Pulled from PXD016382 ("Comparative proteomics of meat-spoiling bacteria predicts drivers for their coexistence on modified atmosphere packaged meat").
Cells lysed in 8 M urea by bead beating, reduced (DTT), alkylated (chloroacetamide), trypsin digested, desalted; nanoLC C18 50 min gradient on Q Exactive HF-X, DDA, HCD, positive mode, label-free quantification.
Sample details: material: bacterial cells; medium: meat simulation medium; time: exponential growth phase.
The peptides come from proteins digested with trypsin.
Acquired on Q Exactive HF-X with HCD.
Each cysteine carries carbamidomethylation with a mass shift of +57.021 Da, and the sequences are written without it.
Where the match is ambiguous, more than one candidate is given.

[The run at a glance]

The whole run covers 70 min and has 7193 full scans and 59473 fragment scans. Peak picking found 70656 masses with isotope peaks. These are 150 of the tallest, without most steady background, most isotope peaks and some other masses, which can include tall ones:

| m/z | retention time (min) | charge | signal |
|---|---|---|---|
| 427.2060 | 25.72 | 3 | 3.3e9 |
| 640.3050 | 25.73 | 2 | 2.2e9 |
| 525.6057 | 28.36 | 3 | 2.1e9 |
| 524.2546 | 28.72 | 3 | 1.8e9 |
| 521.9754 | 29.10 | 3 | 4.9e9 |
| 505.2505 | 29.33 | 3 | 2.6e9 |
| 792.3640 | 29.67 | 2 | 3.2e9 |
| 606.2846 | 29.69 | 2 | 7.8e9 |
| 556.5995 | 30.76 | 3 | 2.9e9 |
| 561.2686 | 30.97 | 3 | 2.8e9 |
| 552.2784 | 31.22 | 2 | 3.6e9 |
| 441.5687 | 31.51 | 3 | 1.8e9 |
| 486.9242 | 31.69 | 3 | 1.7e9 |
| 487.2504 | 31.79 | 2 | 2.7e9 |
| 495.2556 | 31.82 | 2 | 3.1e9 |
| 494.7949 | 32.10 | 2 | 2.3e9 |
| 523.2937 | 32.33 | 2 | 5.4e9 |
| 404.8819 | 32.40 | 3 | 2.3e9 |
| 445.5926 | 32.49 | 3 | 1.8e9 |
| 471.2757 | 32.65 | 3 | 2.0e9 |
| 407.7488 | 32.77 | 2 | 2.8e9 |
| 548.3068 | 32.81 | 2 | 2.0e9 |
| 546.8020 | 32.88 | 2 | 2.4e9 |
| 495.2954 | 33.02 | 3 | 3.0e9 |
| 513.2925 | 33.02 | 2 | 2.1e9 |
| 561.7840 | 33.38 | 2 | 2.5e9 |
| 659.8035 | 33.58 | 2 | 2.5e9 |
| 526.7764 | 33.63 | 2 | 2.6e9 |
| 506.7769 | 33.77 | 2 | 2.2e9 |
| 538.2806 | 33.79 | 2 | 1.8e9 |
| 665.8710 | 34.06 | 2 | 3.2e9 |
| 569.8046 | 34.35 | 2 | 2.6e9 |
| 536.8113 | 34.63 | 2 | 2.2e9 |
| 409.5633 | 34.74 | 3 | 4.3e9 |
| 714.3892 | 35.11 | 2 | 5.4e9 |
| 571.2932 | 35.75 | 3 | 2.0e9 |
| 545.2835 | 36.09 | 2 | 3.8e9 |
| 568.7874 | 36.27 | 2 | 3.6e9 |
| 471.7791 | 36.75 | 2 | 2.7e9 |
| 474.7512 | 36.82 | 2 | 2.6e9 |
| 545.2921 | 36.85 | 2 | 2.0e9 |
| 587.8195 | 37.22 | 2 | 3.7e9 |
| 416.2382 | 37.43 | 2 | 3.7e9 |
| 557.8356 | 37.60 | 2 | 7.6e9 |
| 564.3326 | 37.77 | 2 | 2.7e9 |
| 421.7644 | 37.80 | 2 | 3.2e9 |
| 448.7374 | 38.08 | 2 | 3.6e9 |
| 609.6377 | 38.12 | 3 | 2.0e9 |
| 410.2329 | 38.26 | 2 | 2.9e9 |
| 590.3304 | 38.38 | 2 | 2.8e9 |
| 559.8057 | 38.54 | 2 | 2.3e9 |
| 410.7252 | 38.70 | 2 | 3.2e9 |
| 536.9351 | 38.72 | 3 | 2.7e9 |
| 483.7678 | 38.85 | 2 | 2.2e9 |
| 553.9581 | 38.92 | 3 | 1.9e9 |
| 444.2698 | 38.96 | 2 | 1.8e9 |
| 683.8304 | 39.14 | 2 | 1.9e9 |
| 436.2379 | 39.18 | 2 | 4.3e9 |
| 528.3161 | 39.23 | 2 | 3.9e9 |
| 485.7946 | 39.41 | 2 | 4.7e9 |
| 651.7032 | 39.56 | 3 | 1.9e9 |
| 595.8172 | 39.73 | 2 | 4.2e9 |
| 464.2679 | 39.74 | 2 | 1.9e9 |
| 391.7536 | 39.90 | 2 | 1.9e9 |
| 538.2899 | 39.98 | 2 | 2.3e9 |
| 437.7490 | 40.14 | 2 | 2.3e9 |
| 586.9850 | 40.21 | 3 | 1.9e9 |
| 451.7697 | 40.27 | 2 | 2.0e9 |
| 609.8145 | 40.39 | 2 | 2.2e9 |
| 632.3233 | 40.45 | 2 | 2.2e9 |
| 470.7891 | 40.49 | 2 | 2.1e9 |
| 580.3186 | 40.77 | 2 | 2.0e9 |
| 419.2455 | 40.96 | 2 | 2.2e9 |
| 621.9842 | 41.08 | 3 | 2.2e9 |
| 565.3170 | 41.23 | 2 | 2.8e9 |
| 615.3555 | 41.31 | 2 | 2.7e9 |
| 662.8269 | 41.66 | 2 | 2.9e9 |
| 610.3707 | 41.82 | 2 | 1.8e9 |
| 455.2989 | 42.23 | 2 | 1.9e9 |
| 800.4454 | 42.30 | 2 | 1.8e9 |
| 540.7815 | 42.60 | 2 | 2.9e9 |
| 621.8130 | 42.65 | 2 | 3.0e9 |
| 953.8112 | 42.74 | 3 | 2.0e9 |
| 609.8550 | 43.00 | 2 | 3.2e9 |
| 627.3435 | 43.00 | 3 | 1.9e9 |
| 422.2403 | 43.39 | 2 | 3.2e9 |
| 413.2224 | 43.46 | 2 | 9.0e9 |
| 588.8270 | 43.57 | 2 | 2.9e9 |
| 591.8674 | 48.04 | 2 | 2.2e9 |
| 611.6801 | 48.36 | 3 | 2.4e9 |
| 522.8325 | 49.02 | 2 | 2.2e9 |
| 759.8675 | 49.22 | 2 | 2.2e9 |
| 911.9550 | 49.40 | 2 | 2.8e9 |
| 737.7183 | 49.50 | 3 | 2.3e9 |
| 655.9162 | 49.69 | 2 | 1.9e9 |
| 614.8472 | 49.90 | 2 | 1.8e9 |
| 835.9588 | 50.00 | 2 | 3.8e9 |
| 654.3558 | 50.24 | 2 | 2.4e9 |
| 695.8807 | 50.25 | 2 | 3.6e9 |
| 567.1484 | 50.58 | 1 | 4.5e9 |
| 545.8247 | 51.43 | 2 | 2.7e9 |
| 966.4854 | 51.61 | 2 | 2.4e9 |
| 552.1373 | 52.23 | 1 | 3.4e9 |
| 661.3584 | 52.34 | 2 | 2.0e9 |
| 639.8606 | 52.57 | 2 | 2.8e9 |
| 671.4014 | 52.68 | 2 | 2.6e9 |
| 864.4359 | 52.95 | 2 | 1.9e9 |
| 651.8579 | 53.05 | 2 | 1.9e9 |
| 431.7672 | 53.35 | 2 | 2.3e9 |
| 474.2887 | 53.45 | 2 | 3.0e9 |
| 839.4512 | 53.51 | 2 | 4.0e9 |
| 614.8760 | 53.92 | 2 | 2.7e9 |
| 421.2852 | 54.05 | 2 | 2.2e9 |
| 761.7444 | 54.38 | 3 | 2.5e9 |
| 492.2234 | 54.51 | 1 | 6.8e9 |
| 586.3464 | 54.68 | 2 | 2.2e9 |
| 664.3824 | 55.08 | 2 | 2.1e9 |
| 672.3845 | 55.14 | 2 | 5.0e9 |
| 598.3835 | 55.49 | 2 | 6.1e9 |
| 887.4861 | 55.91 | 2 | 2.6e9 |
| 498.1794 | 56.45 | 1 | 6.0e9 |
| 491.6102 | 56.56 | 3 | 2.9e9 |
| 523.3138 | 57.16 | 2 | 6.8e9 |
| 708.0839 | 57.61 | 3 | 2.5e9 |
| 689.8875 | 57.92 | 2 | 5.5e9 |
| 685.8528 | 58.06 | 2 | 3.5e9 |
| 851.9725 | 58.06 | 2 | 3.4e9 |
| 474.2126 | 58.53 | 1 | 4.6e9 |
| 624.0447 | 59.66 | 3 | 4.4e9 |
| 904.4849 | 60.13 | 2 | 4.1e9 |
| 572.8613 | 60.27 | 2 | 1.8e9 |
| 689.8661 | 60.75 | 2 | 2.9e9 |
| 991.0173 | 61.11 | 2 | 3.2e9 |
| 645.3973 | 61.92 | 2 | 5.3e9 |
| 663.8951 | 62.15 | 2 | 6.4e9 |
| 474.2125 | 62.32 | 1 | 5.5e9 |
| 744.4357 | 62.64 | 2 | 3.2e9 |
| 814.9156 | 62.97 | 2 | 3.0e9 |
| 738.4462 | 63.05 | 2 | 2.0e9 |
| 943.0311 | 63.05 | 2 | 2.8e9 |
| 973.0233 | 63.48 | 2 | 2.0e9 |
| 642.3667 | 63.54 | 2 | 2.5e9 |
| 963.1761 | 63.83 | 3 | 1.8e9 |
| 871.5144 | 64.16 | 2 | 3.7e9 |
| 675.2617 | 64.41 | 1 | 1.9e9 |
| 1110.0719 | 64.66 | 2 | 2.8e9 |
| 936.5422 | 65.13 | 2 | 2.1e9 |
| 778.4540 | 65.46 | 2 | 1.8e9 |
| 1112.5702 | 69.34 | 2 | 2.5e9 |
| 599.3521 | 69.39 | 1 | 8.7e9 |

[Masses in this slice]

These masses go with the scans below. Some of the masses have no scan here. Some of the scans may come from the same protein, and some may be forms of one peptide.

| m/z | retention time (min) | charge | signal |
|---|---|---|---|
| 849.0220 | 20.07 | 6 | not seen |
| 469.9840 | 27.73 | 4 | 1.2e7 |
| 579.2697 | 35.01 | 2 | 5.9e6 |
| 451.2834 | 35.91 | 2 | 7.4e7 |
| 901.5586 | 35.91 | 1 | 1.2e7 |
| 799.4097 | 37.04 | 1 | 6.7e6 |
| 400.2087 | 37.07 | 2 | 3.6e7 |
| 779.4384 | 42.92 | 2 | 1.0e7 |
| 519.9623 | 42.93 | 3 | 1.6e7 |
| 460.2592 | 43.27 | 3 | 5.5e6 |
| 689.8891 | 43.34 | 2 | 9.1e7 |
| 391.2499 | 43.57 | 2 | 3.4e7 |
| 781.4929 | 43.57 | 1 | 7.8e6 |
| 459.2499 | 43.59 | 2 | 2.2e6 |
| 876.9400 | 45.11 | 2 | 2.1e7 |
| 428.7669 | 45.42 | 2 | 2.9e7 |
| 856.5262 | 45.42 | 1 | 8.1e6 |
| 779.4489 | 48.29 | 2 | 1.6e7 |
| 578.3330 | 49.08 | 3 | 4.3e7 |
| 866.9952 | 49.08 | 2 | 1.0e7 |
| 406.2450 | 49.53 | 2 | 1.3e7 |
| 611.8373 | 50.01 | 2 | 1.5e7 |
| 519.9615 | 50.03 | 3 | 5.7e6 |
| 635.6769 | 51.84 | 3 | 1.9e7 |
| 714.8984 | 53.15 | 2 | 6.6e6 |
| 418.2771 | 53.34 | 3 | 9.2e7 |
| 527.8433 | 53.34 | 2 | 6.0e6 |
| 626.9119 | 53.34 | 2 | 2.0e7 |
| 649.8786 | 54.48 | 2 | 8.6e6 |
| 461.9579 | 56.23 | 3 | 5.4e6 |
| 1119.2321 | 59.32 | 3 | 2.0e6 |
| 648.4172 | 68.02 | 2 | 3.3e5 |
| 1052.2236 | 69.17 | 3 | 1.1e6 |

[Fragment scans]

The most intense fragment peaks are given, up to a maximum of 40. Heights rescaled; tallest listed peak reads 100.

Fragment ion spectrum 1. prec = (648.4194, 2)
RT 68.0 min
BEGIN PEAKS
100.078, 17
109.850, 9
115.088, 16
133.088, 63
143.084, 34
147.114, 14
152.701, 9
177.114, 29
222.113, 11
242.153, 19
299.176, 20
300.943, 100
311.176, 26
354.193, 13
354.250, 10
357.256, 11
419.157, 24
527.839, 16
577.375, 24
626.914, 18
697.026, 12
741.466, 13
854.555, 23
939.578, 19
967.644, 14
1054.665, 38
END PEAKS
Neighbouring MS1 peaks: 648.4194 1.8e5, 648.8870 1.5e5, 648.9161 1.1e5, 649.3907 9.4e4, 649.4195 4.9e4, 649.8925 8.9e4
Identified fragments: 147.114 = y1 +K, 357.256 = y3 +PL, 741.466 = y6 +DRL, 854.555 = y7 +L, 967.644 = y8 +L, 1054.665 = y9 +S, 527.839 = y9++, 577.375 = y10++ +V, 143.084 = b1 +(+43.01)-V, 242.153 = b2 +V, 939.578 = b8, 311.176 = b3-H2O, 115.088 = a1
Best candidate: (+43.01)-VVSLLDRLPLK
Est. probability: 75%
Protein: Aldo/keto reductase (CKN69_01795, A0A2R7ZZE3), if the peptide is right

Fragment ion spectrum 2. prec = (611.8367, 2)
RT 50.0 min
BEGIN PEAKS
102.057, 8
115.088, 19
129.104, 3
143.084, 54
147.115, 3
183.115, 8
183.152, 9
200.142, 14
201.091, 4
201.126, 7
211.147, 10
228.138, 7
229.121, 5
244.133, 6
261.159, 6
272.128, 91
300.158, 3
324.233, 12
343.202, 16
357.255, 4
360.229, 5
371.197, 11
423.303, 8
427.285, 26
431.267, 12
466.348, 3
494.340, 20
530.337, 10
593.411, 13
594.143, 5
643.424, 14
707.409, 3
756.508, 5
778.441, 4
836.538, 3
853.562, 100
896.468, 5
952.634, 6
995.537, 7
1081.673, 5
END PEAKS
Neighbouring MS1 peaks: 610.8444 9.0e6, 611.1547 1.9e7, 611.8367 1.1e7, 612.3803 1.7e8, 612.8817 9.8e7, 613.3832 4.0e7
Identified fragments: 147.115 = y1 +K, 357.255 = y3 +PL, 896.468 = y8, 995.537 = y9 +V, 228.138 = b2 +NI, 129.104 = y1-H2O, 200.142 = a2
Best candidate: NIVSMAYSPLK
Est. probability: 90%
Protein: Aldo/keto reductase (CKN69_01795, A0A2R7ZZE3)
Likely also present: AAEVPIIVAVNK (2+, m/z 612.38): 143.084 = b2, 261.159 = y2, 272.128 = b3, 360.229 = y3, 371.197 = b4, 431.267 = y4, 530.337 = y5, 643.424 = y6, 756.508 = y7, 853.562 = y8, 952.634 = y9, 1081.673 = y10

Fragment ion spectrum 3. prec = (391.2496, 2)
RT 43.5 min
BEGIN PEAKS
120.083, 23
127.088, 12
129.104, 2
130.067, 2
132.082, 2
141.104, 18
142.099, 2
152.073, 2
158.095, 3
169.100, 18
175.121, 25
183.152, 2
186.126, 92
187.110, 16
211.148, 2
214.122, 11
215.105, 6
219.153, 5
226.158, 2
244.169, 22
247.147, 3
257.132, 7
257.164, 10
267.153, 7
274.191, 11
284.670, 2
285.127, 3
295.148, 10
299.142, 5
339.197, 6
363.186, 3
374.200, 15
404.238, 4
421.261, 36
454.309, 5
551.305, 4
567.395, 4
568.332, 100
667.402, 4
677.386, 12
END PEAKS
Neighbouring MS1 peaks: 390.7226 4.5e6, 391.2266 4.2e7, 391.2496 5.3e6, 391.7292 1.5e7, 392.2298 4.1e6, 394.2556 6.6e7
Identified fragments: 244.169 = y2 +PK, 454.309 = y4 +PI, 567.395 = y5 +I, 215.105 = b2 +DV, 129.104 = y1-H2O, 187.110 = a2
Best candidate: DVIPIPK
Est. probability: 90%
Protein: Aldo/keto reductase (CKN69_01795, A0A2R7ZZE3)

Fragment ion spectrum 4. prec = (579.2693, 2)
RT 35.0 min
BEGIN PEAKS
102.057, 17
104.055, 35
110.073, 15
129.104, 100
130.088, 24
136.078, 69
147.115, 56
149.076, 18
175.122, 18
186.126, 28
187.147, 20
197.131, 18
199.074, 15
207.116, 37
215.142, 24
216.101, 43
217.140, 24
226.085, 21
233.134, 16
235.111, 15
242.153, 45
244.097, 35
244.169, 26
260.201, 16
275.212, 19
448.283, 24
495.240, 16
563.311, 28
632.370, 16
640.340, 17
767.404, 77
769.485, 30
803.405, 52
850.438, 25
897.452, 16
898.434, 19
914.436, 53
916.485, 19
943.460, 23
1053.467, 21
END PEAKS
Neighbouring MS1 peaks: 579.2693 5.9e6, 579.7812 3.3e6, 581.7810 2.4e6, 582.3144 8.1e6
Identified fragments: 147.115 = y1 +K, 260.201 = y2 +L, 448.283 = y4 +ST, 563.311 = y5 +D, 767.404 = y7 +GF, 914.436 = y8 +M(+15.99), 244.097 = b2 +NE, 129.104 = y1-H2O, 130.088 = y1-NH3, 850.438 = y8-CH4SO, 226.085 = b2-H2O, 216.101 = a2, 102.057 = immonium E, 104.055 = immonium M
Best candidate: NEM(+15.99)GFDSTLK
Est. probability: 99%
Protein: Aldo/keto reductase (CKN69_01795, A0A2R7ZZE3)

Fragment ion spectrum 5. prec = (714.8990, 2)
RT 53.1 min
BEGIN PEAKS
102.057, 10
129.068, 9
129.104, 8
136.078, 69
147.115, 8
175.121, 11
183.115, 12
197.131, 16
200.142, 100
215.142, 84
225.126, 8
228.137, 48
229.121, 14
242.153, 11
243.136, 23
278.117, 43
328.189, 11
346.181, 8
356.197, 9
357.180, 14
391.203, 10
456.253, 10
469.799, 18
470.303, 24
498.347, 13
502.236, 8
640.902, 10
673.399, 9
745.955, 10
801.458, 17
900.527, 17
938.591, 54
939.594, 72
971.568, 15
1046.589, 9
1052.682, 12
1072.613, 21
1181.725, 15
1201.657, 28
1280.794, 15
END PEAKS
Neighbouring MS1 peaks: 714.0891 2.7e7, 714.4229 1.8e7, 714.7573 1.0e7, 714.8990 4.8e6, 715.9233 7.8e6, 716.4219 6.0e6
Identified fragments: 147.115 = y1 +K, 673.399 = y6, 801.458 = y7 +Q, 900.527 = y8 +V, 971.568 = y9 +A, 1072.613 = y10 +T, 1201.657 = y11 +E, 228.137 = b2 +NI, 357.180 = b3 +E, 129.104 = y1-H2O, 200.142 = a2, 102.057 = immonium E
Best candidate: NIETAVQELNGLK
Est. probability: 99%
Protein: Copper chaperone CopZ (copZ, A0A2R7ZU22)

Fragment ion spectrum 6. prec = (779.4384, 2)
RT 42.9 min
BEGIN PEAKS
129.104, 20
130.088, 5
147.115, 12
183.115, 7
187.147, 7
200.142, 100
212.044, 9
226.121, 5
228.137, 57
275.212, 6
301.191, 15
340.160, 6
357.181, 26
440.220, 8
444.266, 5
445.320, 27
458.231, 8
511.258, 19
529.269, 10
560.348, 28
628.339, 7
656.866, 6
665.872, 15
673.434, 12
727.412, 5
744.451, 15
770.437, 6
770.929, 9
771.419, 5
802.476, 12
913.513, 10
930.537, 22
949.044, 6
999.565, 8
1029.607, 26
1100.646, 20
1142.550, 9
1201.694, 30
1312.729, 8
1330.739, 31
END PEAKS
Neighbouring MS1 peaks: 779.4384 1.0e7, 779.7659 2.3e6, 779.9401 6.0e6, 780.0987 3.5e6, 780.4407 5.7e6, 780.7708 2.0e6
Against scan 5, this peptide measures about 129.08 Da heavier. The peaks in common include scan 5's b2, b3 and y1. Shifted by that mass: that scan's y6 to 802.476 (y7 here), y7 to 930.537 (y8 here), y8 to 1029.607 (y9 here), y9 to 1100.646 (y10 here), y10 to 1201.694 (y11 here).
Identified fragments: 147.115 = y1 +K, 275.212 = y2 +K, 445.320 = y4 +GL, 560.348 = y5 +N(+0.98), 673.434 = y6 +L, 802.476 = y7 +E, 930.537 = y8 +Q, 1029.607 = y9 +V, 1100.646 = y10 +A, 1201.694 = y11 +T, 1330.739 = y12 +E, 665.872 = y12++, 228.137 = b2 +NI, 357.181 = b3 +E, 458.231 = b4 +T, 529.269 = b5 +A, 628.339 = b6 +V, 129.104 = y1-H2O, 130.088 = y1-NH3, 913.513 = y8-NH3, 1312.729 = y12-H2O, 656.866 = y12-H2O++, 440.220 = b4-H2O, 511.258 = b5-H2O, 200.142 = a2, 770.437 = p-H2O++, 770.929 = p-NH3++
Best candidate: NIETAVQELN(+0.98)GLKK
Est. probability: 99%
Protein: Copper chaperone CopZ (copZ, A0A2R7ZU22)

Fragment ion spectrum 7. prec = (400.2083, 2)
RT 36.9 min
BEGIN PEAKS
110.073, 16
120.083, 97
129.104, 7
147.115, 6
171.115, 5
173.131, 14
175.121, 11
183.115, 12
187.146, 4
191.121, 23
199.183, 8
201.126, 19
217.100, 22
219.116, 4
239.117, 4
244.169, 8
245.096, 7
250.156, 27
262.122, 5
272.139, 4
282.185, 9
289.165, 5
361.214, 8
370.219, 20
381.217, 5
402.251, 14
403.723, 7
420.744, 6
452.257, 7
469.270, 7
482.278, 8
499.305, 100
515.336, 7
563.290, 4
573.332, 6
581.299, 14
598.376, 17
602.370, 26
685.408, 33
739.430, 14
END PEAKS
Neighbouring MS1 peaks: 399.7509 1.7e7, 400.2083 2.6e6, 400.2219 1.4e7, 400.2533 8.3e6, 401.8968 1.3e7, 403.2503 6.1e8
Identified fragments: 147.115 = y1 +K, 381.217 = y3 +SF, 452.257 = y4 +A, 581.299 = y5 +E, 219.116 = b2 +AF, 129.104 = y1-H2O, 563.290 = y5-H2O, 191.121 = a2, 120.083 = immonium F
Best candidate: AFEASFK
Est. probability: 98%
Protein: Aldo/keto reductase (CKN69_01795, A0A2R7ZZE3)
Likely also present: FNPTHSINIR (3+, m/z 400.22): 175.121 = y1, 262.122 = b2, 402.251 = y3, 515.336 = y4, 602.370 = y5, 739.430 = y6

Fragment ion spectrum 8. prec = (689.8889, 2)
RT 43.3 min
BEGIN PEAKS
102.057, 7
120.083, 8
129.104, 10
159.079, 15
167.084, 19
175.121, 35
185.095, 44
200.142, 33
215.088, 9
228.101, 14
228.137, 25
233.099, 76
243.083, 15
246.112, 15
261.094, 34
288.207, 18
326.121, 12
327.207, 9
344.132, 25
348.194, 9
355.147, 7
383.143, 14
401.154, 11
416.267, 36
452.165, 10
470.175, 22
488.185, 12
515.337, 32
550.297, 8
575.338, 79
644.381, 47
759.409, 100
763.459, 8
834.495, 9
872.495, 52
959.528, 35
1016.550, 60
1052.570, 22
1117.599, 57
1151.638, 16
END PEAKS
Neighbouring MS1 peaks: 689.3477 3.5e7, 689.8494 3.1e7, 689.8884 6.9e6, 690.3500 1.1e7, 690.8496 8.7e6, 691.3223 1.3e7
Relative to scan 2, this peptide measures about 156.10 Da heavier. Recurring here: scan 2's b2. Moved by the same mass: scan 2's y8 to 1052.570 (y9 here), y9 to 1151.638 (y10 here).
Identified fragments: 175.121 = y1 +R, 763.459 = y6, 834.495 = y7 +A, 1052.570 = y9 +SM, 1151.638 = y10 +V, 228.137 = b2 +NI, 327.207 = b3 +V, 200.142 = a2
Best candidate: NIVSMAYSPLKR
Est. probability: 90%
Protein: Aldo/keto reductase (CKN69_01795, A0A2R7ZZE3)

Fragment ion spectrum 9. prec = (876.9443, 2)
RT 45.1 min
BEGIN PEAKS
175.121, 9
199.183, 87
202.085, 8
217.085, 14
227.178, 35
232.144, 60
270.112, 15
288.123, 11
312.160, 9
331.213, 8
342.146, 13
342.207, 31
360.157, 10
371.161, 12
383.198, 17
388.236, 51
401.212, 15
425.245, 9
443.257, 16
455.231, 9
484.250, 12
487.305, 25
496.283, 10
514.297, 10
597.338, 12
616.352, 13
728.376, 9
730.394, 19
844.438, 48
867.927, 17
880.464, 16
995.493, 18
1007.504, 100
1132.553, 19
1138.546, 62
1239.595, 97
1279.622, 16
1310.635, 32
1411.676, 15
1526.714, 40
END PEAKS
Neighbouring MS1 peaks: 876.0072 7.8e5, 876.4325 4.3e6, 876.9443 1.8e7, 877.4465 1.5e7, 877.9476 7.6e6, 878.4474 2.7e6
Identified fragments: 175.121 = y1 +R, 232.144 = y2 +G, 331.213 = y3 +V, 388.236 = y4 +G, 487.305 = y5 +V, 616.352 = y6 +E, 730.394 = y7 +N, 844.438 = y8 +N, 1007.504 = y9 +Y, 1138.546 = y10 +M, 1239.595 = y11 +T, 1310.635 = y12 +A, 1411.676 = y13 +T, 1526.714 = y14 +D, 227.178 = b2 +LI, 342.207 = b3 +D, 443.257 = b4 +T, 514.297 = b5 +A, 425.245 = b4-H2O, 496.283 = b5-H2O, 597.338 = b6-H2O, 728.376 = b7-H2O, 199.183 = a2, 217.085 = int(DT), 270.112 = int(DTA-H2O), 288.123 = int(DTA)
Best candidate: LIDTATMYNNEVGVGR
Est. probability: 99%
Protein: Aldo/keto reductase (CKN69_01795, A0A2R7ZZE3)
Likely also present: NSASIFHDGGVLEYSR (2+, m/z 876.43): 202.085 = b2, 360.157 = b4, 880.464 = y8, 995.493 = y9, 1132.553 = y10, 1279.622 = y11

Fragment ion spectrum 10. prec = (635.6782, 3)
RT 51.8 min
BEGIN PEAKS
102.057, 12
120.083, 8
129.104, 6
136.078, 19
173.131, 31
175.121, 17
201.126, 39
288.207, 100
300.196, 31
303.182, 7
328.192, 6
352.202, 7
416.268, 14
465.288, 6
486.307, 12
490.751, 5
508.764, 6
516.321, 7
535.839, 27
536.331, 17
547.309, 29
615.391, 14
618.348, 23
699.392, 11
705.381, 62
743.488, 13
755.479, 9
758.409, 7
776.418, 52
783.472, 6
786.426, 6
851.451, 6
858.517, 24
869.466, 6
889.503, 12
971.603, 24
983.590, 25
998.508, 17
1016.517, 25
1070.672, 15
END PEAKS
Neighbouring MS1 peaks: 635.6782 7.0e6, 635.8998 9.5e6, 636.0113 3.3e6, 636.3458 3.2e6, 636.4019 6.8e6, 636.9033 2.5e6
Identified fragments: 175.121 = y1 +R, 303.182 = y2 +Q, 416.268 = y3 +L, 547.309 = y4 +M, 618.348 = y5 +A, 705.381 = y6 +S, 776.418 = y7 +A, 889.503 = y8 +I, 352.202 = b3 +LTH, 465.288 = b4 +L, 536.331 = b5 +A, 699.392 = b6 +Y, 786.426 = b7 +S, 1016.517 = b9 +TE, 508.764 = b9++, 758.409 = y7-H2O, 869.466 = b8-H2O, 998.508 = b9-H2O, 102.057 = immonium E, 136.078 = immonium Y
Best candidate: LTHLAYSTEIASAMLQR
Est. probability: 99%
Protein: SPFH domain-containing protein (MX635_04190, A0AAW8R9D5)
Likely also present: SIVLDKVIDLR (2+, m/z 635.90): 201.126 = b2, 288.207 = y2, 300.196 = b3, 516.321 = y4, 615.391 = y5, 743.488 = y6, 755.479 = b7, 858.517 = y7, 971.603 = y8, 983.590 = b9, 1070.672 = y9

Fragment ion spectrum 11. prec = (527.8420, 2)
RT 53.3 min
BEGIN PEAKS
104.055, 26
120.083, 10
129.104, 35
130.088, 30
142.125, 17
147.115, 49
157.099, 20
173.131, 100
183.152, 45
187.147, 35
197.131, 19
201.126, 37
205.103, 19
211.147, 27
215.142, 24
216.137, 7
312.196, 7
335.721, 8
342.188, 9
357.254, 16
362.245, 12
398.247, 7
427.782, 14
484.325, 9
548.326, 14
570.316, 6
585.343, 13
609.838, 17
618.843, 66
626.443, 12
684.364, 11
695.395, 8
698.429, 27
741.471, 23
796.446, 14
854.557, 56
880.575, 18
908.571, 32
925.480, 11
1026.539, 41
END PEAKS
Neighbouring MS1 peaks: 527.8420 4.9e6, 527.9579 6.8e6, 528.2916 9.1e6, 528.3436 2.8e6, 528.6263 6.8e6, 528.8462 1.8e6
Identified fragments: 147.115 = y1 +K, 357.254 = y3 +PL, 626.443 = y5 +RL, 741.471 = y6 +D, 854.557 = y7 +L, 427.782 = y7++, 484.325 = y8++ +L, 201.126 = b2 +SL, 585.343 = b5 +LDR, 698.429 = b6 +L, 398.247 = b7++ +P, 908.571 = b8 +L, 129.104 = y1-H2O, 130.088 = y1-NH3, 173.131 = a2, 880.575 = a8, 183.152 = int(LP-CO), 211.147 = int(LP)
Best candidate: SLLDRLPLK
Est. probability: 99%
Protein: Aldo/keto reductase (CKN69_01795, A0A2R7ZZE3)

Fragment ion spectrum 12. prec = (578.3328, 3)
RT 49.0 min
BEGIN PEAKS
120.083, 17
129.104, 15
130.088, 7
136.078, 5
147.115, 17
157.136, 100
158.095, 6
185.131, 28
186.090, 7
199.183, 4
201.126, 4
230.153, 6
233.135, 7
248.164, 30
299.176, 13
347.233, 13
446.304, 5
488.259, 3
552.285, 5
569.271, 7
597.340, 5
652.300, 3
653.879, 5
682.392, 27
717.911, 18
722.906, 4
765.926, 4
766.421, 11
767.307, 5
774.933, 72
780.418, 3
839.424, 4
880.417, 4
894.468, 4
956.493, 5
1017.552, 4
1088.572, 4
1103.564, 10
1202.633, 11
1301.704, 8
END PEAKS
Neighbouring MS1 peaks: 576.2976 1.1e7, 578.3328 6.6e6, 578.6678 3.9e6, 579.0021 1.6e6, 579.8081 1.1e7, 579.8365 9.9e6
Identified fragments: 147.115 = y1 +K, 248.164 = y2 +T, 347.233 = y3 +V, 446.304 = y4 +V, 597.340 = y10++, 653.879 = y11++ +I, 682.392 = y12++ +G, 717.911 = y13++ +A, 774.933 = y14++ +N, 185.131 = b2 +AI, 299.176 = b3 +N, 129.104 = y1-H2O, 130.088 = y1-NH3, 230.153 = y2-H2O, 765.926 = y14-H2O++, 157.136 = a2, 158.095 = int(NA-CO), 186.090 = int(NA), 201.126 = int(IS), 120.083 = immonium F
Best candidate: AINAGISRDELFVVTK
Est. probability: 99%
Protein: Aldo/keto reductase (CKN69_01795, A0A2R7ZZE3)

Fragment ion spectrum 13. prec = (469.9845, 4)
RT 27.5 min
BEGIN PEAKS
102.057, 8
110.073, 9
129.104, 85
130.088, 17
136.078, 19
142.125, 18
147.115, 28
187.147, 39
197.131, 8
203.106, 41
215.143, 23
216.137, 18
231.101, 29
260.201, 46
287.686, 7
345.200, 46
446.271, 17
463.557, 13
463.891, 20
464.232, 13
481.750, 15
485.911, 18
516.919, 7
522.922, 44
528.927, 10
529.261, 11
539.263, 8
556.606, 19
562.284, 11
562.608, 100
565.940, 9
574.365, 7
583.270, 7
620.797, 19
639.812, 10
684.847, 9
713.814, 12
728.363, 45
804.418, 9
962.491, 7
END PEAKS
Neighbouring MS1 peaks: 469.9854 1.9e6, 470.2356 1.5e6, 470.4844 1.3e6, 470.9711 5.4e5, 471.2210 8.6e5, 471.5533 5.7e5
Identified fragments: -
Best candidate: unidentified

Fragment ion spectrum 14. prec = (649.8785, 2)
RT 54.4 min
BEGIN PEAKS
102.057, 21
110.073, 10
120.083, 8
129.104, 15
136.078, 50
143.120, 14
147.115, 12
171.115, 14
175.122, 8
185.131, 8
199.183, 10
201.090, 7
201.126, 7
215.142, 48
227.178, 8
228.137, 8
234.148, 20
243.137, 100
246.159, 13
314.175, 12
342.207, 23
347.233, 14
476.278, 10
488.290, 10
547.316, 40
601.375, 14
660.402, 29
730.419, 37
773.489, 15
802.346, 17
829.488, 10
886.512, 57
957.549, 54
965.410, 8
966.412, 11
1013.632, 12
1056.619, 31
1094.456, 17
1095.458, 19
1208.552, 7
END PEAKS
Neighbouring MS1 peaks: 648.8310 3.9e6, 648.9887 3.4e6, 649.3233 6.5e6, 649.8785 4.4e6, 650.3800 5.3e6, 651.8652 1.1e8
Identified fragments: 175.122 = y1 +R, 246.159 = y2 +A, 488.290 = y4 +IE, 601.375 = y5 +I, 730.419 = y6 +E, 829.488 = y7 +V, 886.512 = y8 +G, 957.549 = y9 +A, 1056.619 = y10 +V, 243.137 = b2 +LE, 342.207 = b3 +V, 215.142 = a2, 143.120 = int(VA-CO), 171.115 = int(VA), 199.183 = int(II-CO), 201.090 = int(EA), 227.178 = int(II), 228.137 = int(VAG), 314.175 = int(IEA), 102.057 = immonium E
Best candidate: LEVAGVEIIEAR
Est. probability: 99%
Protein: SPFH domain-containing protein (MX635_04190, A0AAW8R9D5)

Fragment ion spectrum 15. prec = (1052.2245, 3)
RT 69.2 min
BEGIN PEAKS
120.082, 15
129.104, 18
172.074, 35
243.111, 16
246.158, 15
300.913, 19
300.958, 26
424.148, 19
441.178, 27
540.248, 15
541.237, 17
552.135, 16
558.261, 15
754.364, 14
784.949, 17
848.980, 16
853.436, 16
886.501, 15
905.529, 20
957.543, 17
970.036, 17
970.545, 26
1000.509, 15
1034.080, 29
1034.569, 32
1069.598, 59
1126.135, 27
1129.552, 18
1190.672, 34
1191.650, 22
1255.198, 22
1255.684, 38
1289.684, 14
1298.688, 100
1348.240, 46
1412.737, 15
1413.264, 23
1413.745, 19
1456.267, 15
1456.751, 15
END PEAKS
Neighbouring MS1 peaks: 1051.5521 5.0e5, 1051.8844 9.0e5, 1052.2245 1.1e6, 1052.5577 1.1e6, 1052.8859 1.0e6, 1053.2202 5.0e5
Identified fragments: 246.158 = y2 +AR, 886.501 = y8, 957.543 = y9 +A, 784.949 = y14++, 848.980 = y15++ +Q, 905.529 = y16++ +L, 970.036 = y17++ +E, 1034.080 = y18++ +Q, 1069.598 = y19++ +A, 1126.135 = y20++ +L, 1190.672 = y21++ +E, 1255.198 = y22++ +E, 1298.688 = y23++ +S, 1348.240 = y24++ +V, 1412.737 = y25++ +E, 1456.267 = y26++ +S, 172.074 = b2 +GN, 243.111 = b3 +A, 558.261 = b6 +SEV, 1289.684 = y23-H2O++, 441.178 = b5-H2O, 540.248 = b6-H2O, 541.237 = b6-NH3, 970.545 = y17++ iso1
Best candidate: GNASEVSEELAQELQNRLEVAGVEIIEAR isolated at M+1
Est. probability: 99%
Protein: SPFH domain-containing protein (MX635_04190, A0AAW8R9D5)

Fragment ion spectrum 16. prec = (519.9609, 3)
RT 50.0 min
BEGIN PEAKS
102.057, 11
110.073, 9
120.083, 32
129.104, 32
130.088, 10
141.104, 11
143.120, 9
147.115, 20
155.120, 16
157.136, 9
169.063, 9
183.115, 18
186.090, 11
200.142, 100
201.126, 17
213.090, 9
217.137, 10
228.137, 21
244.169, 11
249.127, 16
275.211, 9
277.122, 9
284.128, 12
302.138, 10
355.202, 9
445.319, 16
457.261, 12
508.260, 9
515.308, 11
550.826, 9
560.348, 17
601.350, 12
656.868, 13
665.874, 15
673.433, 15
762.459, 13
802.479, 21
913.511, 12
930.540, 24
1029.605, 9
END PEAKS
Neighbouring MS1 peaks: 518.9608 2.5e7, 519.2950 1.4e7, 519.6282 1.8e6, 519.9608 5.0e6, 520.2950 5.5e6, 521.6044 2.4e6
Same neutral mass as scan 6, at another charge, but 7 min later. Shared peaks include that scan's y2, y4, y5, y6, y7, y8, y9 and y12++.
Identified fragments: 147.115 = y1 +K, 275.211 = y2 +K, 445.319 = y4 +GL, 560.348 = y5 +N(+0.98), 673.433 = y6 +L, 802.479 = y7 +E, 930.540 = y8 +Q, 1029.605 = y9 +V, 515.308 = y9++, 550.826 = y10++ +A, 601.350 = y11++ +T, 665.874 = y12++ +E, 228.137 = b2 +NI, 129.104 = y1-H2O, 130.088 = y1-NH3, 913.511 = y8-NH3, 457.261 = y8-NH3++, 656.868 = y12-H2O++, 200.142 = a2, 284.128 = int(ETA-H2O), 302.138 = int(ETA), 102.057 = immonium E
Best candidate: NIETAVQELN(+0.98)GLKK
Est. probability: 99%
Protein: Copper chaperone CopZ (copZ, A0A2R7ZU22)

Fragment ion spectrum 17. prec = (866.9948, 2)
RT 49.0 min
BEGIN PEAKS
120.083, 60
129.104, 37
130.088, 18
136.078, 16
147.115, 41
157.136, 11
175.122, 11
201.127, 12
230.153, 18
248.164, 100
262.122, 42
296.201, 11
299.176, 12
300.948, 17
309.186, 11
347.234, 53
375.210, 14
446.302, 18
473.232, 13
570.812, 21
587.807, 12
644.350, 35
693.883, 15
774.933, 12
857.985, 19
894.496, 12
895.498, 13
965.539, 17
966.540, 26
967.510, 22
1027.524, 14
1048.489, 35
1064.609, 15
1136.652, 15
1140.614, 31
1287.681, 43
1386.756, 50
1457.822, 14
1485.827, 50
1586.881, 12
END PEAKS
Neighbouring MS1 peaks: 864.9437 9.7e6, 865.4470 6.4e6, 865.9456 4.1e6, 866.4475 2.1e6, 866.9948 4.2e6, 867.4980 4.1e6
Same neutral mass as scan 12, at another charge and at about the same time. Recurring here: that scan's b3, y1, y2, y3, y4 and y14++.
Identified fragments: 147.115 = y1 +K, 248.164 = y2 +T, 347.234 = y3 +V, 446.302 = y4 +V, 774.933 = y14++, 299.176 = b3 +AIN, 1027.524 = b10, 1140.614 = b11 +L, 570.812 = b11++, 1287.681 = b12 +F, 644.350 = b12++, 1386.756 = b13 +V, 693.883 = b13++, 1485.827 = b14 +V, 1586.881 = b15 +T, 129.104 = y1-H2O, 130.088 = y1-NH3, 230.153 = y2-H2O, 157.136 = a2, 1457.822 = a14, 857.985 = p-H2O++, 201.127 = int(IS), 120.083 = immonium F
Best candidate: AINAGISRDELFVVTK
Est. probability: 99%
Protein: Aldo/keto reductase (CKN69_01795, A0A2R7ZZE3)

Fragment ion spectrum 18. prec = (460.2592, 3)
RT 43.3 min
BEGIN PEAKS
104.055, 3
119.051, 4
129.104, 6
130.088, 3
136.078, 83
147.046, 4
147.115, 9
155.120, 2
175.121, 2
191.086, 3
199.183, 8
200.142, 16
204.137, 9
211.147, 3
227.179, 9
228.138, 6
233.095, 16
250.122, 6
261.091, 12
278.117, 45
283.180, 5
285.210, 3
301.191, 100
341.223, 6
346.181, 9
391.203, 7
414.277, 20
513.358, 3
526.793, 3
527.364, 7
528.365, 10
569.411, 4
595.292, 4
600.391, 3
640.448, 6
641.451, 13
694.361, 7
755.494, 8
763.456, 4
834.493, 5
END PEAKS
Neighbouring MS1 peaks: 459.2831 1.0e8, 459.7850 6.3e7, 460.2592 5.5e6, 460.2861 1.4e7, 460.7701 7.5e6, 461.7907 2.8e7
Same neutral mass as scan 8, at another charge and at about the same time. The peaks in common include scan 8's b2, y1, y6 and y7.
Identified fragments: 175.121 = y1 +R, 513.358 = y4 +PLK, 600.391 = y5 +S, 763.456 = y6 +Y, 834.493 = y7 +A, 526.793 = y9++ +SM, 228.138 = b2 +NI, 285.210 = y2-H2O, 200.142 = a2, 104.055 = immonium M, 136.078 = immonium Y
Best candidate: NIVSMAYSPLKR
Est. probability: 90%
Protein: Aldo/keto reductase (CKN69_01795, A0A2R7ZZE3)
Likely also present: YNIIIPGK (2+, m/z 459.28): 147.115 = y1, 204.137 = y2, 278.117 = b2, 301.191 = y3, 391.203 = b3, 414.277 = y4, 527.364 = y5, 640.448 = y6

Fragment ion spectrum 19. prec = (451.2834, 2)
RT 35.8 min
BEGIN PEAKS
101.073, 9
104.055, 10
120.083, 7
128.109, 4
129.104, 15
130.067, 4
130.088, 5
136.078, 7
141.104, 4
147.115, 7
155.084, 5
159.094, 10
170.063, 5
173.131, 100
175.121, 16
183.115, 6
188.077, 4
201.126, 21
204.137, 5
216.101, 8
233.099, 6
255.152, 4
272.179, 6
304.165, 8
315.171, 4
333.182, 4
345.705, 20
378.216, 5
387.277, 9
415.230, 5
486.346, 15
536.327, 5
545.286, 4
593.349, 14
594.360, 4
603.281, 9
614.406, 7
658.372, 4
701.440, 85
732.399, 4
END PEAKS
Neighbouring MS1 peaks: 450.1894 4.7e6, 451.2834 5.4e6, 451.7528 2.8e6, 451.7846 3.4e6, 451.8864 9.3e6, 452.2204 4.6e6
Identified fragments: 175.121 = y1 +R, 387.277 = y3 +VL, 486.346 = y4 +V, 614.406 = y5 +Q, 701.440 = y6 +S, 201.126 = b2 +TV, 183.115 = b2-H2O, 173.131 = a2, 216.101 = int(SQ), 315.171 = int(VSQ), 101.073 = immonium Q
Best candidate: TVSQVVLR
Est. probability: 99%
Protein: Aldo/keto reductase (CKN69_01795, A0A2R7ZZE3)

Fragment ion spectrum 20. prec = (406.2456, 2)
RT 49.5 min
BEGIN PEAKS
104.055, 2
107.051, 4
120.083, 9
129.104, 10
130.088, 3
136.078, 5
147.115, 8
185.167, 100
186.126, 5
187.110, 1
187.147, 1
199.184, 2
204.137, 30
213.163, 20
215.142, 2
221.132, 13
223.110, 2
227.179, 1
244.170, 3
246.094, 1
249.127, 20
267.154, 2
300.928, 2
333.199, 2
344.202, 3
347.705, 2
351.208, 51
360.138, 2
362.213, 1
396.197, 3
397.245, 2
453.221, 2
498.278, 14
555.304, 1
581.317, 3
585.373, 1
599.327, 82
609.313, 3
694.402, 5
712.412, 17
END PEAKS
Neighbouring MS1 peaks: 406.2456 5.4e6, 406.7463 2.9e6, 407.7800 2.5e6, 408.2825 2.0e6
Identified fragments: 147.115 = y1 +K, 204.137 = y2 +G, 351.208 = y3 +F, 498.278 = y4 +F, 599.327 = y5 +T, 712.412 = y6 +I, 213.163 = b2 +VI, 129.104 = y1-H2O, 130.088 = y1-NH3, 186.126 = y2-H2O, 187.110 = y2-NH3, 333.199 = y3-H2O, 581.317 = y5-H2O, 694.402 = y6-H2O, 347.705 = y6-H2O++, 185.167 = a2, 187.147 = int(IT-CO), 215.142 = int(IT), 221.132 = int(TF-CO), 249.127 = int(TF), 344.202 = int(ITF-H2O), 362.213 = int(ITF), 396.197 = int(TFF), 453.221 = int(TFFG), 120.083 = immonium F
Best candidate: VITFFGK
Est. probability: 99%
Protein: SPFH domain-containing protein (MX635_04190, A0AAW8R9D5)

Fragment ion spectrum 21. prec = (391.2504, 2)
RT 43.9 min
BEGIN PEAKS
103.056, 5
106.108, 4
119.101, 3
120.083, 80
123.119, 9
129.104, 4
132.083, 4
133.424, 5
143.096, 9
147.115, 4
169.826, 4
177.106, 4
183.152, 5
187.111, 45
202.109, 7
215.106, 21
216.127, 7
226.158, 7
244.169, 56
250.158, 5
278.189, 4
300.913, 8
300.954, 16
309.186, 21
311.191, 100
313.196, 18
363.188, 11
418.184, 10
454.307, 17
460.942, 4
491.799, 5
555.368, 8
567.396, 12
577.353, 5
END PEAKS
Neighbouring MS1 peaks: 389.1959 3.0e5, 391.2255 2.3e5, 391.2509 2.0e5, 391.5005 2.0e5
The same precursor as scan 3 and at about the same time. Shared peaks include that scan's b2, y2, y4 and y5.
Identified fragments: 147.115 = y1 +K, 244.169 = y2 +P, 454.307 = y4 +PI, 567.396 = y5 +I, 215.106 = b2 +DV, 129.104 = y1-H2O, 226.158 = y2-H2O, 187.111 = a2
Best candidate: DVIPIPK
Est. probability: 95%
Protein: Aldo/keto reductase (CKN69_01795, A0A2R7ZZE3)

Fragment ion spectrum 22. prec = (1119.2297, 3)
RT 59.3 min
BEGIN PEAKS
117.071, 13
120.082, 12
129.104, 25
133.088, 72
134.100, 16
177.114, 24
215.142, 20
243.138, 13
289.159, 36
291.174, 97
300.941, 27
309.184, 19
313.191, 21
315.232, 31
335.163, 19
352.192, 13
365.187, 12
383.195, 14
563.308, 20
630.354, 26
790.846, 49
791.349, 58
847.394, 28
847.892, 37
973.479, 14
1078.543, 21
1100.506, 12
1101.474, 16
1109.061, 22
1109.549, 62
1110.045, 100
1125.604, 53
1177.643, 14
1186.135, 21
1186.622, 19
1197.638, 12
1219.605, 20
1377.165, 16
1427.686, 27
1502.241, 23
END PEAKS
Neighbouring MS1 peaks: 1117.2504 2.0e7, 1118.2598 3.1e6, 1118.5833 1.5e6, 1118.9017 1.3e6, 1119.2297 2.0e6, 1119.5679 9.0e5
Identified fragments: -
Best candidate: unknown

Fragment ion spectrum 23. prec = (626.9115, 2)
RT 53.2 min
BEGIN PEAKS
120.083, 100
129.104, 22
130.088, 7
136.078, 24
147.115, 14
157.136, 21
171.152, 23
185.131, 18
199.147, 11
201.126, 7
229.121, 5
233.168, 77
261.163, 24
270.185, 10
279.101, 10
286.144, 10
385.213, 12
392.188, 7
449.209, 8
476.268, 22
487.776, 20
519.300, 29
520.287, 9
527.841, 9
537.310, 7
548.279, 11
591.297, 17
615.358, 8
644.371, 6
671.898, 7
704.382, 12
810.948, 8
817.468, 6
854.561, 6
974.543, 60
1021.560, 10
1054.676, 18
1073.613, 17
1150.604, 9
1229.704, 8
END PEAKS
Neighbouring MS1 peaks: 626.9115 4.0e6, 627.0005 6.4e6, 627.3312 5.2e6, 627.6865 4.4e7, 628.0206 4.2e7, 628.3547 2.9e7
Identified fragments: 147.115 = y1 +K, 854.561 = y7, 1054.676 = y9 +SL, 527.841 = y9++, 199.147 = b2 +VV, 129.104 = y1-H2O, 130.088 = y1-NH3, 171.152 = a2
Best candidate: VVSLLDRLPLK
Est. probability: 90%
Protein: Aldo/keto reductase (CKN69_01795, A0A2R7ZZE3)
Likely also present: LAEADTKEGFLLDGFPR (3+, m/z 627.00): 185.131 = b2, 385.213 = b4, 476.268 = y4, 591.297 = y5, 704.382 = y6, 817.468 = y7, 1021.560 = y9, 1150.604 = y10

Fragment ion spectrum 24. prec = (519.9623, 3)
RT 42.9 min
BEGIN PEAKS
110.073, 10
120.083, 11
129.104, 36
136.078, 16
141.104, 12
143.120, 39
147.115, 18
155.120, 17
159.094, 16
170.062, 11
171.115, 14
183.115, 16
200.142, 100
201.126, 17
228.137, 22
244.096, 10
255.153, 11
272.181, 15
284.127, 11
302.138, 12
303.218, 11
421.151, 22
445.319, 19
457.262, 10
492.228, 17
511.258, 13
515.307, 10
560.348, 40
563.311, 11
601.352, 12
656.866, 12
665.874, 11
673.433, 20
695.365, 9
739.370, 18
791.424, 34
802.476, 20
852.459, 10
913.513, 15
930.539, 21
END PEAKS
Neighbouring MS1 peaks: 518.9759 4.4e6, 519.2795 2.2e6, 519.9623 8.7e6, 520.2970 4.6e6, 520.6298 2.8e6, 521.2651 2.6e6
The same neutral mass as scan 6, in a different charge state and at about the same time. The peaks in common include scan 6's b2, y1, y4, y5, y6, y7, y8 and y12++.
Identified fragments: 147.115 = y1 +K, 445.319 = y4 +GLK, 560.348 = y5 +N(+0.98), 673.433 = y6 +L, 802.476 = y7 +E, 930.539 = y8 +Q, 515.307 = y9++ +V, 601.352 = y11++ +TA, 665.874 = y12++ +E, 228.137 = b2 +NI, 129.104 = y1-H2O, 913.513 = y8-NH3, 457.262 = y8-NH3++, 656.866 = y12-H2O++, 511.258 = b5-H2O, 739.370 = b7-NH3, 200.142 = a2, 143.120 = int(AV-CO), 171.115 = int(AV), 284.127 = int(ETA-H2O), 302.138 = int(ETA)
Best candidate: NIETAVQELN(+0.98)GLKK
Est. probability: 99%
Protein: Copper chaperone CopZ (copZ, A0A2R7ZU22)

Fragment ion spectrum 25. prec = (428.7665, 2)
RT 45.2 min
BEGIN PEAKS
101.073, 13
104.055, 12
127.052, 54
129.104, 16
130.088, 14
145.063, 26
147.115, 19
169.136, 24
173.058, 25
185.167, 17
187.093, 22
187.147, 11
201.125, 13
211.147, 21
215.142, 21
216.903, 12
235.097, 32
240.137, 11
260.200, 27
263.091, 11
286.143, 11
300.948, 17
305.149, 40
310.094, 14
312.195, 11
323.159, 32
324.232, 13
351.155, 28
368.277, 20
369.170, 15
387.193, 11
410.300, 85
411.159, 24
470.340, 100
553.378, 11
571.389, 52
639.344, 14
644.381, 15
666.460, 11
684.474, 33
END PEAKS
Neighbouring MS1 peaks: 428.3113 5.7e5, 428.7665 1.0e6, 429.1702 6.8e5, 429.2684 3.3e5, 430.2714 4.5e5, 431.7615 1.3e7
Identified fragments: 147.115 = y1 +K, 260.200 = y2 +L, 470.340 = y4 +PL, 571.389 = y5 +T, 684.474 = y6 +L, 173.058 = b2 +GD, 286.143 = b3 +L, 387.193 = b4 +T, 129.104 = y1-H2O, 130.088 = y1-NH3, 553.378 = y5-H2O, 666.460 = y6-H2O, 145.063 = a2, 312.195 = int(LTP), 324.232 = int(PLL)
Best candidate: GDLTPLLK
Est. probability: 99%
Protein: Aldo/keto reductase (CKN69_01795, A0A2R7ZZE3)

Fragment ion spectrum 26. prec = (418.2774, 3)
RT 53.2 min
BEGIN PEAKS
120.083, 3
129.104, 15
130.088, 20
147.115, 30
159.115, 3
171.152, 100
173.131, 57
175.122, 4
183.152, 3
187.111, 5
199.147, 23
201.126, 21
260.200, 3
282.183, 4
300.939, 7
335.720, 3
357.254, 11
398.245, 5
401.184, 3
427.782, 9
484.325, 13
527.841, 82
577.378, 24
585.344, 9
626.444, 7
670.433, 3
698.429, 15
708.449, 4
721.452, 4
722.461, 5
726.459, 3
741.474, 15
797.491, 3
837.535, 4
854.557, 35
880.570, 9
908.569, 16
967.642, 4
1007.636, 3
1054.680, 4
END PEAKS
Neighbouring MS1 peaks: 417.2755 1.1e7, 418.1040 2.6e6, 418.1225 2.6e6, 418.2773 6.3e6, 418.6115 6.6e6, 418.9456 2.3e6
The same neutral mass as scan 23, in a different charge state and at about the same time. Recurring here: that scan's b2, y1, y7, y9 and y9++.
Identified fragments: 147.115 = y1 +K, 260.200 = y2 +L, 357.254 = y3 +P, 626.444 = y5 +RL, 741.474 = y6 +D, 854.557 = y7 +L, 427.782 = y7++, 967.642 = y8 +L, 484.325 = y8++, 1054.680 = y9 +S, 527.841 = y9++, 577.378 = y10++ +V, 199.147 = b2 +VV, 129.104 = y1-H2O, 130.088 = y1-NH3, 837.535 = y7-NH3, 171.152 = a2, 159.115 = int(VS-CO), 173.131 = int(SL-CO), 187.111 = int(VS), 201.126 = int(SL)
Best candidate: VVSLLDRLPLK
Est. probability: 99%
Protein: Aldo/keto reductase (CKN69_01795, A0A2R7ZZE3)

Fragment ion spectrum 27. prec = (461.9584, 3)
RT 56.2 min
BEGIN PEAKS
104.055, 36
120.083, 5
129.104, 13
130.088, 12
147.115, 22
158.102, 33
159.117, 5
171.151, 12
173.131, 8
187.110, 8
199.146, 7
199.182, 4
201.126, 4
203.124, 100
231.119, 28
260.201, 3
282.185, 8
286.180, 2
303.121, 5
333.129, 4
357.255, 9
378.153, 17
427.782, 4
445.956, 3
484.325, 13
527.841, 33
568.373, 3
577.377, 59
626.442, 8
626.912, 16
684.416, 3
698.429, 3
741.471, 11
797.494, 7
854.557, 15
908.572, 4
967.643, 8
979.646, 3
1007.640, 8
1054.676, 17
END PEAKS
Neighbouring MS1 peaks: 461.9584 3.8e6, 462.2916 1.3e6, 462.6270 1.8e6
Against scan 26, the neutral mass is about 131.04 Da heavier. Recurring here: scan 26's y6, y7, y7++, y8, y8++, y9, y9++ and y10++.
Identified fragments: 147.115 = y1 +K, 260.201 = y2 +L, 357.255 = y3 +P, 626.442 = y5 +RL, 741.471 = y6 +D, 854.557 = y7 +L, 427.782 = y7++, 967.643 = y8 +L, 484.325 = y8++, 1054.676 = y9 +S, 527.841 = y9++, 577.377 = y10++ +V, 626.912 = y11++ +V, 231.119 = b2 +MV, 129.104 = y1-H2O, 130.088 = y1-NH3, 568.373 = y10-H2O++, 203.124 = a2, 171.151 = int(VV-CO), 173.131 = int(SL-CO), 187.110 = int(VS), 199.146 = int(VV), 201.126 = int(SL), 286.180 = int(VVS), 104.055 = immonium M
Best candidate: MVVSLLDRLPLK
Est. probability: 99%
Protein: Aldo/keto reductase (CKN69_01795, A0A2R7ZZE3)

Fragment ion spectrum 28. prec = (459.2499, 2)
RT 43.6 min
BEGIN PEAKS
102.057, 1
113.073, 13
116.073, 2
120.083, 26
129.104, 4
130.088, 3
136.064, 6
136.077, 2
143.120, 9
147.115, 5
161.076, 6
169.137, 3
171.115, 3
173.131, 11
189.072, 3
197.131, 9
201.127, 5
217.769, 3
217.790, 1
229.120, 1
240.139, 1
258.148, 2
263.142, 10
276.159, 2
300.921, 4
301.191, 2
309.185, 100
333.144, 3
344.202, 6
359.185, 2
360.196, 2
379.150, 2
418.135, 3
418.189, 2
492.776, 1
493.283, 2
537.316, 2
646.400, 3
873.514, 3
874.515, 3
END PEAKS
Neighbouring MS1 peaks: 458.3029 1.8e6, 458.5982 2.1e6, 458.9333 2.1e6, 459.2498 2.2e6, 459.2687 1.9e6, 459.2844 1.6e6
Identified fragments: -
Best candidate: no reliable match

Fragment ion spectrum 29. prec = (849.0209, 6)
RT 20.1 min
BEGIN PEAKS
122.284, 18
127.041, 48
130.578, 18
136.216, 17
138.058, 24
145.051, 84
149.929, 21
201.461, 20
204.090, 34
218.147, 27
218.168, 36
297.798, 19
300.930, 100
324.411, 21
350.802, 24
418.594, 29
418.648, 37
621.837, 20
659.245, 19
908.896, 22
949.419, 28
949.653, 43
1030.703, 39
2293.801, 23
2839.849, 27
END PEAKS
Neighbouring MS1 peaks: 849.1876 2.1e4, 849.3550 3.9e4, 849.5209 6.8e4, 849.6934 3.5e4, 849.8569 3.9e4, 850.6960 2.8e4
Identified fragments: -
Best candidate: unknown

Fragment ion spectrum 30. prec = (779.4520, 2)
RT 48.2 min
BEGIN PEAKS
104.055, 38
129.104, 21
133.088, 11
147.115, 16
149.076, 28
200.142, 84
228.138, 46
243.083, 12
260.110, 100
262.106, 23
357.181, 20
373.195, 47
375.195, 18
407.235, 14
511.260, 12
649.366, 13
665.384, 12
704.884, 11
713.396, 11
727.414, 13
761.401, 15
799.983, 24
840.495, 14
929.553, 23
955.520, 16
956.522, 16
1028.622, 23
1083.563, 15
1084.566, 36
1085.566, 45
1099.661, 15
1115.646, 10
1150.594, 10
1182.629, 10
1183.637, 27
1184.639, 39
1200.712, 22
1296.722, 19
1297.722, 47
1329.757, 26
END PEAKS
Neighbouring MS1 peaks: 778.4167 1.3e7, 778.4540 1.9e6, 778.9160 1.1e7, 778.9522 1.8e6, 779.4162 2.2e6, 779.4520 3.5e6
Identified fragments: 147.115 = y1 +K, 929.553 = y8, 1028.622 = y9 +V, 1099.661 = y10 +A, 1200.712 = y11 +T, 1329.757 = y12 +E, 665.384 = y12++, 228.138 = b2 +NI, 357.181 = b3 +E, 129.104 = y1-H2O, 511.260 = b5-H2O, 200.142 = a2
Best candidate: NIETAVQELNGLKK isolated at M+1
Est. probability: 90%
Protein: Copper chaperone CopZ (copZ, A0A2R7ZU22)

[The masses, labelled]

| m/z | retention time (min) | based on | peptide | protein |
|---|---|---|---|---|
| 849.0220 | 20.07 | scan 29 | unknown | - |
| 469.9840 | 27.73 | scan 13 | unknown | - |
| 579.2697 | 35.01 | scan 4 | NEM(+15.99)GFDSTLK | Aldo/keto reductase (A0A2R7ZZE3) |
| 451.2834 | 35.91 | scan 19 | TVSQVVLR | Aldo/keto reductase (A0A2R7ZZE3) |
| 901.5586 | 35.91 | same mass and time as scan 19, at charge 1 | TVSQVVLR | Aldo/keto reductase (A0A2R7ZZE3) |
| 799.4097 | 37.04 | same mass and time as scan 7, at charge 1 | AFEASFK | Aldo/keto reductase (A0A2R7ZZE3) |
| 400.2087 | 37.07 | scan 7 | AFEASFK | Aldo/keto reductase (A0A2R7ZZE3) |
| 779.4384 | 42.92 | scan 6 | NIETAVQELN(+0.98)GLKK | copZ |
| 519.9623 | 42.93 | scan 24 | NIETAVQELN(+0.98)GLKK | copZ |
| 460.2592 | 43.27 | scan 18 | NIVSMAYSPLKR | Aldo/keto reductase (A0A2R7ZZE3) |
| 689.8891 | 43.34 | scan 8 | NIVSMAYSPLKR | Aldo/keto reductase (A0A2R7ZZE3) |
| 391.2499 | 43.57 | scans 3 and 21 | DVIPIPK | Aldo/keto reductase (A0A2R7ZZE3) |
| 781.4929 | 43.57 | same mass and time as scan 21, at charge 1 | DVIPIPK | Aldo/keto reductase (A0A2R7ZZE3) |
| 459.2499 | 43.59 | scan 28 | unknown | - |
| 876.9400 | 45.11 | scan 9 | LIDTATMYNNEVGVGR | Aldo/keto reductase (A0A2R7ZZE3) |
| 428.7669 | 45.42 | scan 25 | GDLTPLLK | Aldo/keto reductase (A0A2R7ZZE3) |
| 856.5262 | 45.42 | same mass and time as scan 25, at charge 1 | GDLTPLLK | Aldo/keto reductase (A0A2R7ZZE3) |
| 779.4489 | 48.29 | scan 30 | NIETAVQELNGLKK isolated at M+1 | copZ |
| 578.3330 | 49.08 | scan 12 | AINAGISRDELFVVTK | Aldo/keto reductase (A0A2R7ZZE3) |
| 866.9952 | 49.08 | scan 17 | AINAGISRDELFVVTK | Aldo/keto reductase (A0A2R7ZZE3) |
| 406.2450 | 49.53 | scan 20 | VITFFGK | SPFH domain-containing protein (A0AAW8R9D5) |
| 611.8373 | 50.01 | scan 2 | NIVSMAYSPLK | Aldo/keto reductase (A0A2R7ZZE3) |
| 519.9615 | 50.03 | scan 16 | NIETAVQELN(+0.98)GLKK | copZ |
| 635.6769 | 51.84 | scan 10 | LTHLAYSTEIASAMLQR | SPFH domain-containing protein (A0AAW8R9D5) |
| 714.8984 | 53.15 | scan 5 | NIETAVQELNGLK | copZ |
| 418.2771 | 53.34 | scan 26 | VVSLLDRLPLK | Aldo/keto reductase (A0A2R7ZZE3) |
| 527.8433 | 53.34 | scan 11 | SLLDRLPLK | Aldo/keto reductase (A0A2R7ZZE3) |
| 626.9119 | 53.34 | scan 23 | VVSLLDRLPLK | Aldo/keto reductase (A0A2R7ZZE3) |
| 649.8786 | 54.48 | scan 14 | LEVAGVEIIEAR | SPFH domain-containing protein (A0AAW8R9D5) |
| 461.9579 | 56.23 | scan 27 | MVVSLLDRLPLK | Aldo/keto reductase (A0A2R7ZZE3) |
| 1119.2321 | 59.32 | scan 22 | unknown | - |
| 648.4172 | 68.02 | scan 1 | (+43.01)-VVSLLDRLPLK (uncertain) | Aldo/keto reductase (A0A2R7ZZE3), if the peptide is right |
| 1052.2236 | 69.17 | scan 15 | GNASEVSEELAQELQNRLEVAGVEIIEAR isolated at M+1 | SPFH domain-containing protein (A0AAW8R9D5) |

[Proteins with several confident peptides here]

- Scans 2, 3, 4, 7, 8, 9, 11, 12, 17, 18, 19, 21, 23, 25, 26 and 27: 12 peptides of Aldo/keto reductase (CKN69_01795, A0A2R7ZZE3). These scans cover residues 1-12, 46-61, 66-81, 85-101, 150-157, 187-198, 217-224 and 230-236 of its 266 residues. Scan 1 may belong here too.
- Scans 5, 6, 16, 24 and 30: 2 peptides of Copper chaperone CopZ (copZ, A0A2R7ZU22). These scans cover residues 18-31 of its 69 residues.
- Scans 10, 14, 15 and 20: 4 peptides of SPFH domain-containing protein (MX635_04190, A0AAW8R9D5). These scans cover residues 68-74 and 174-219 of its 287 residues.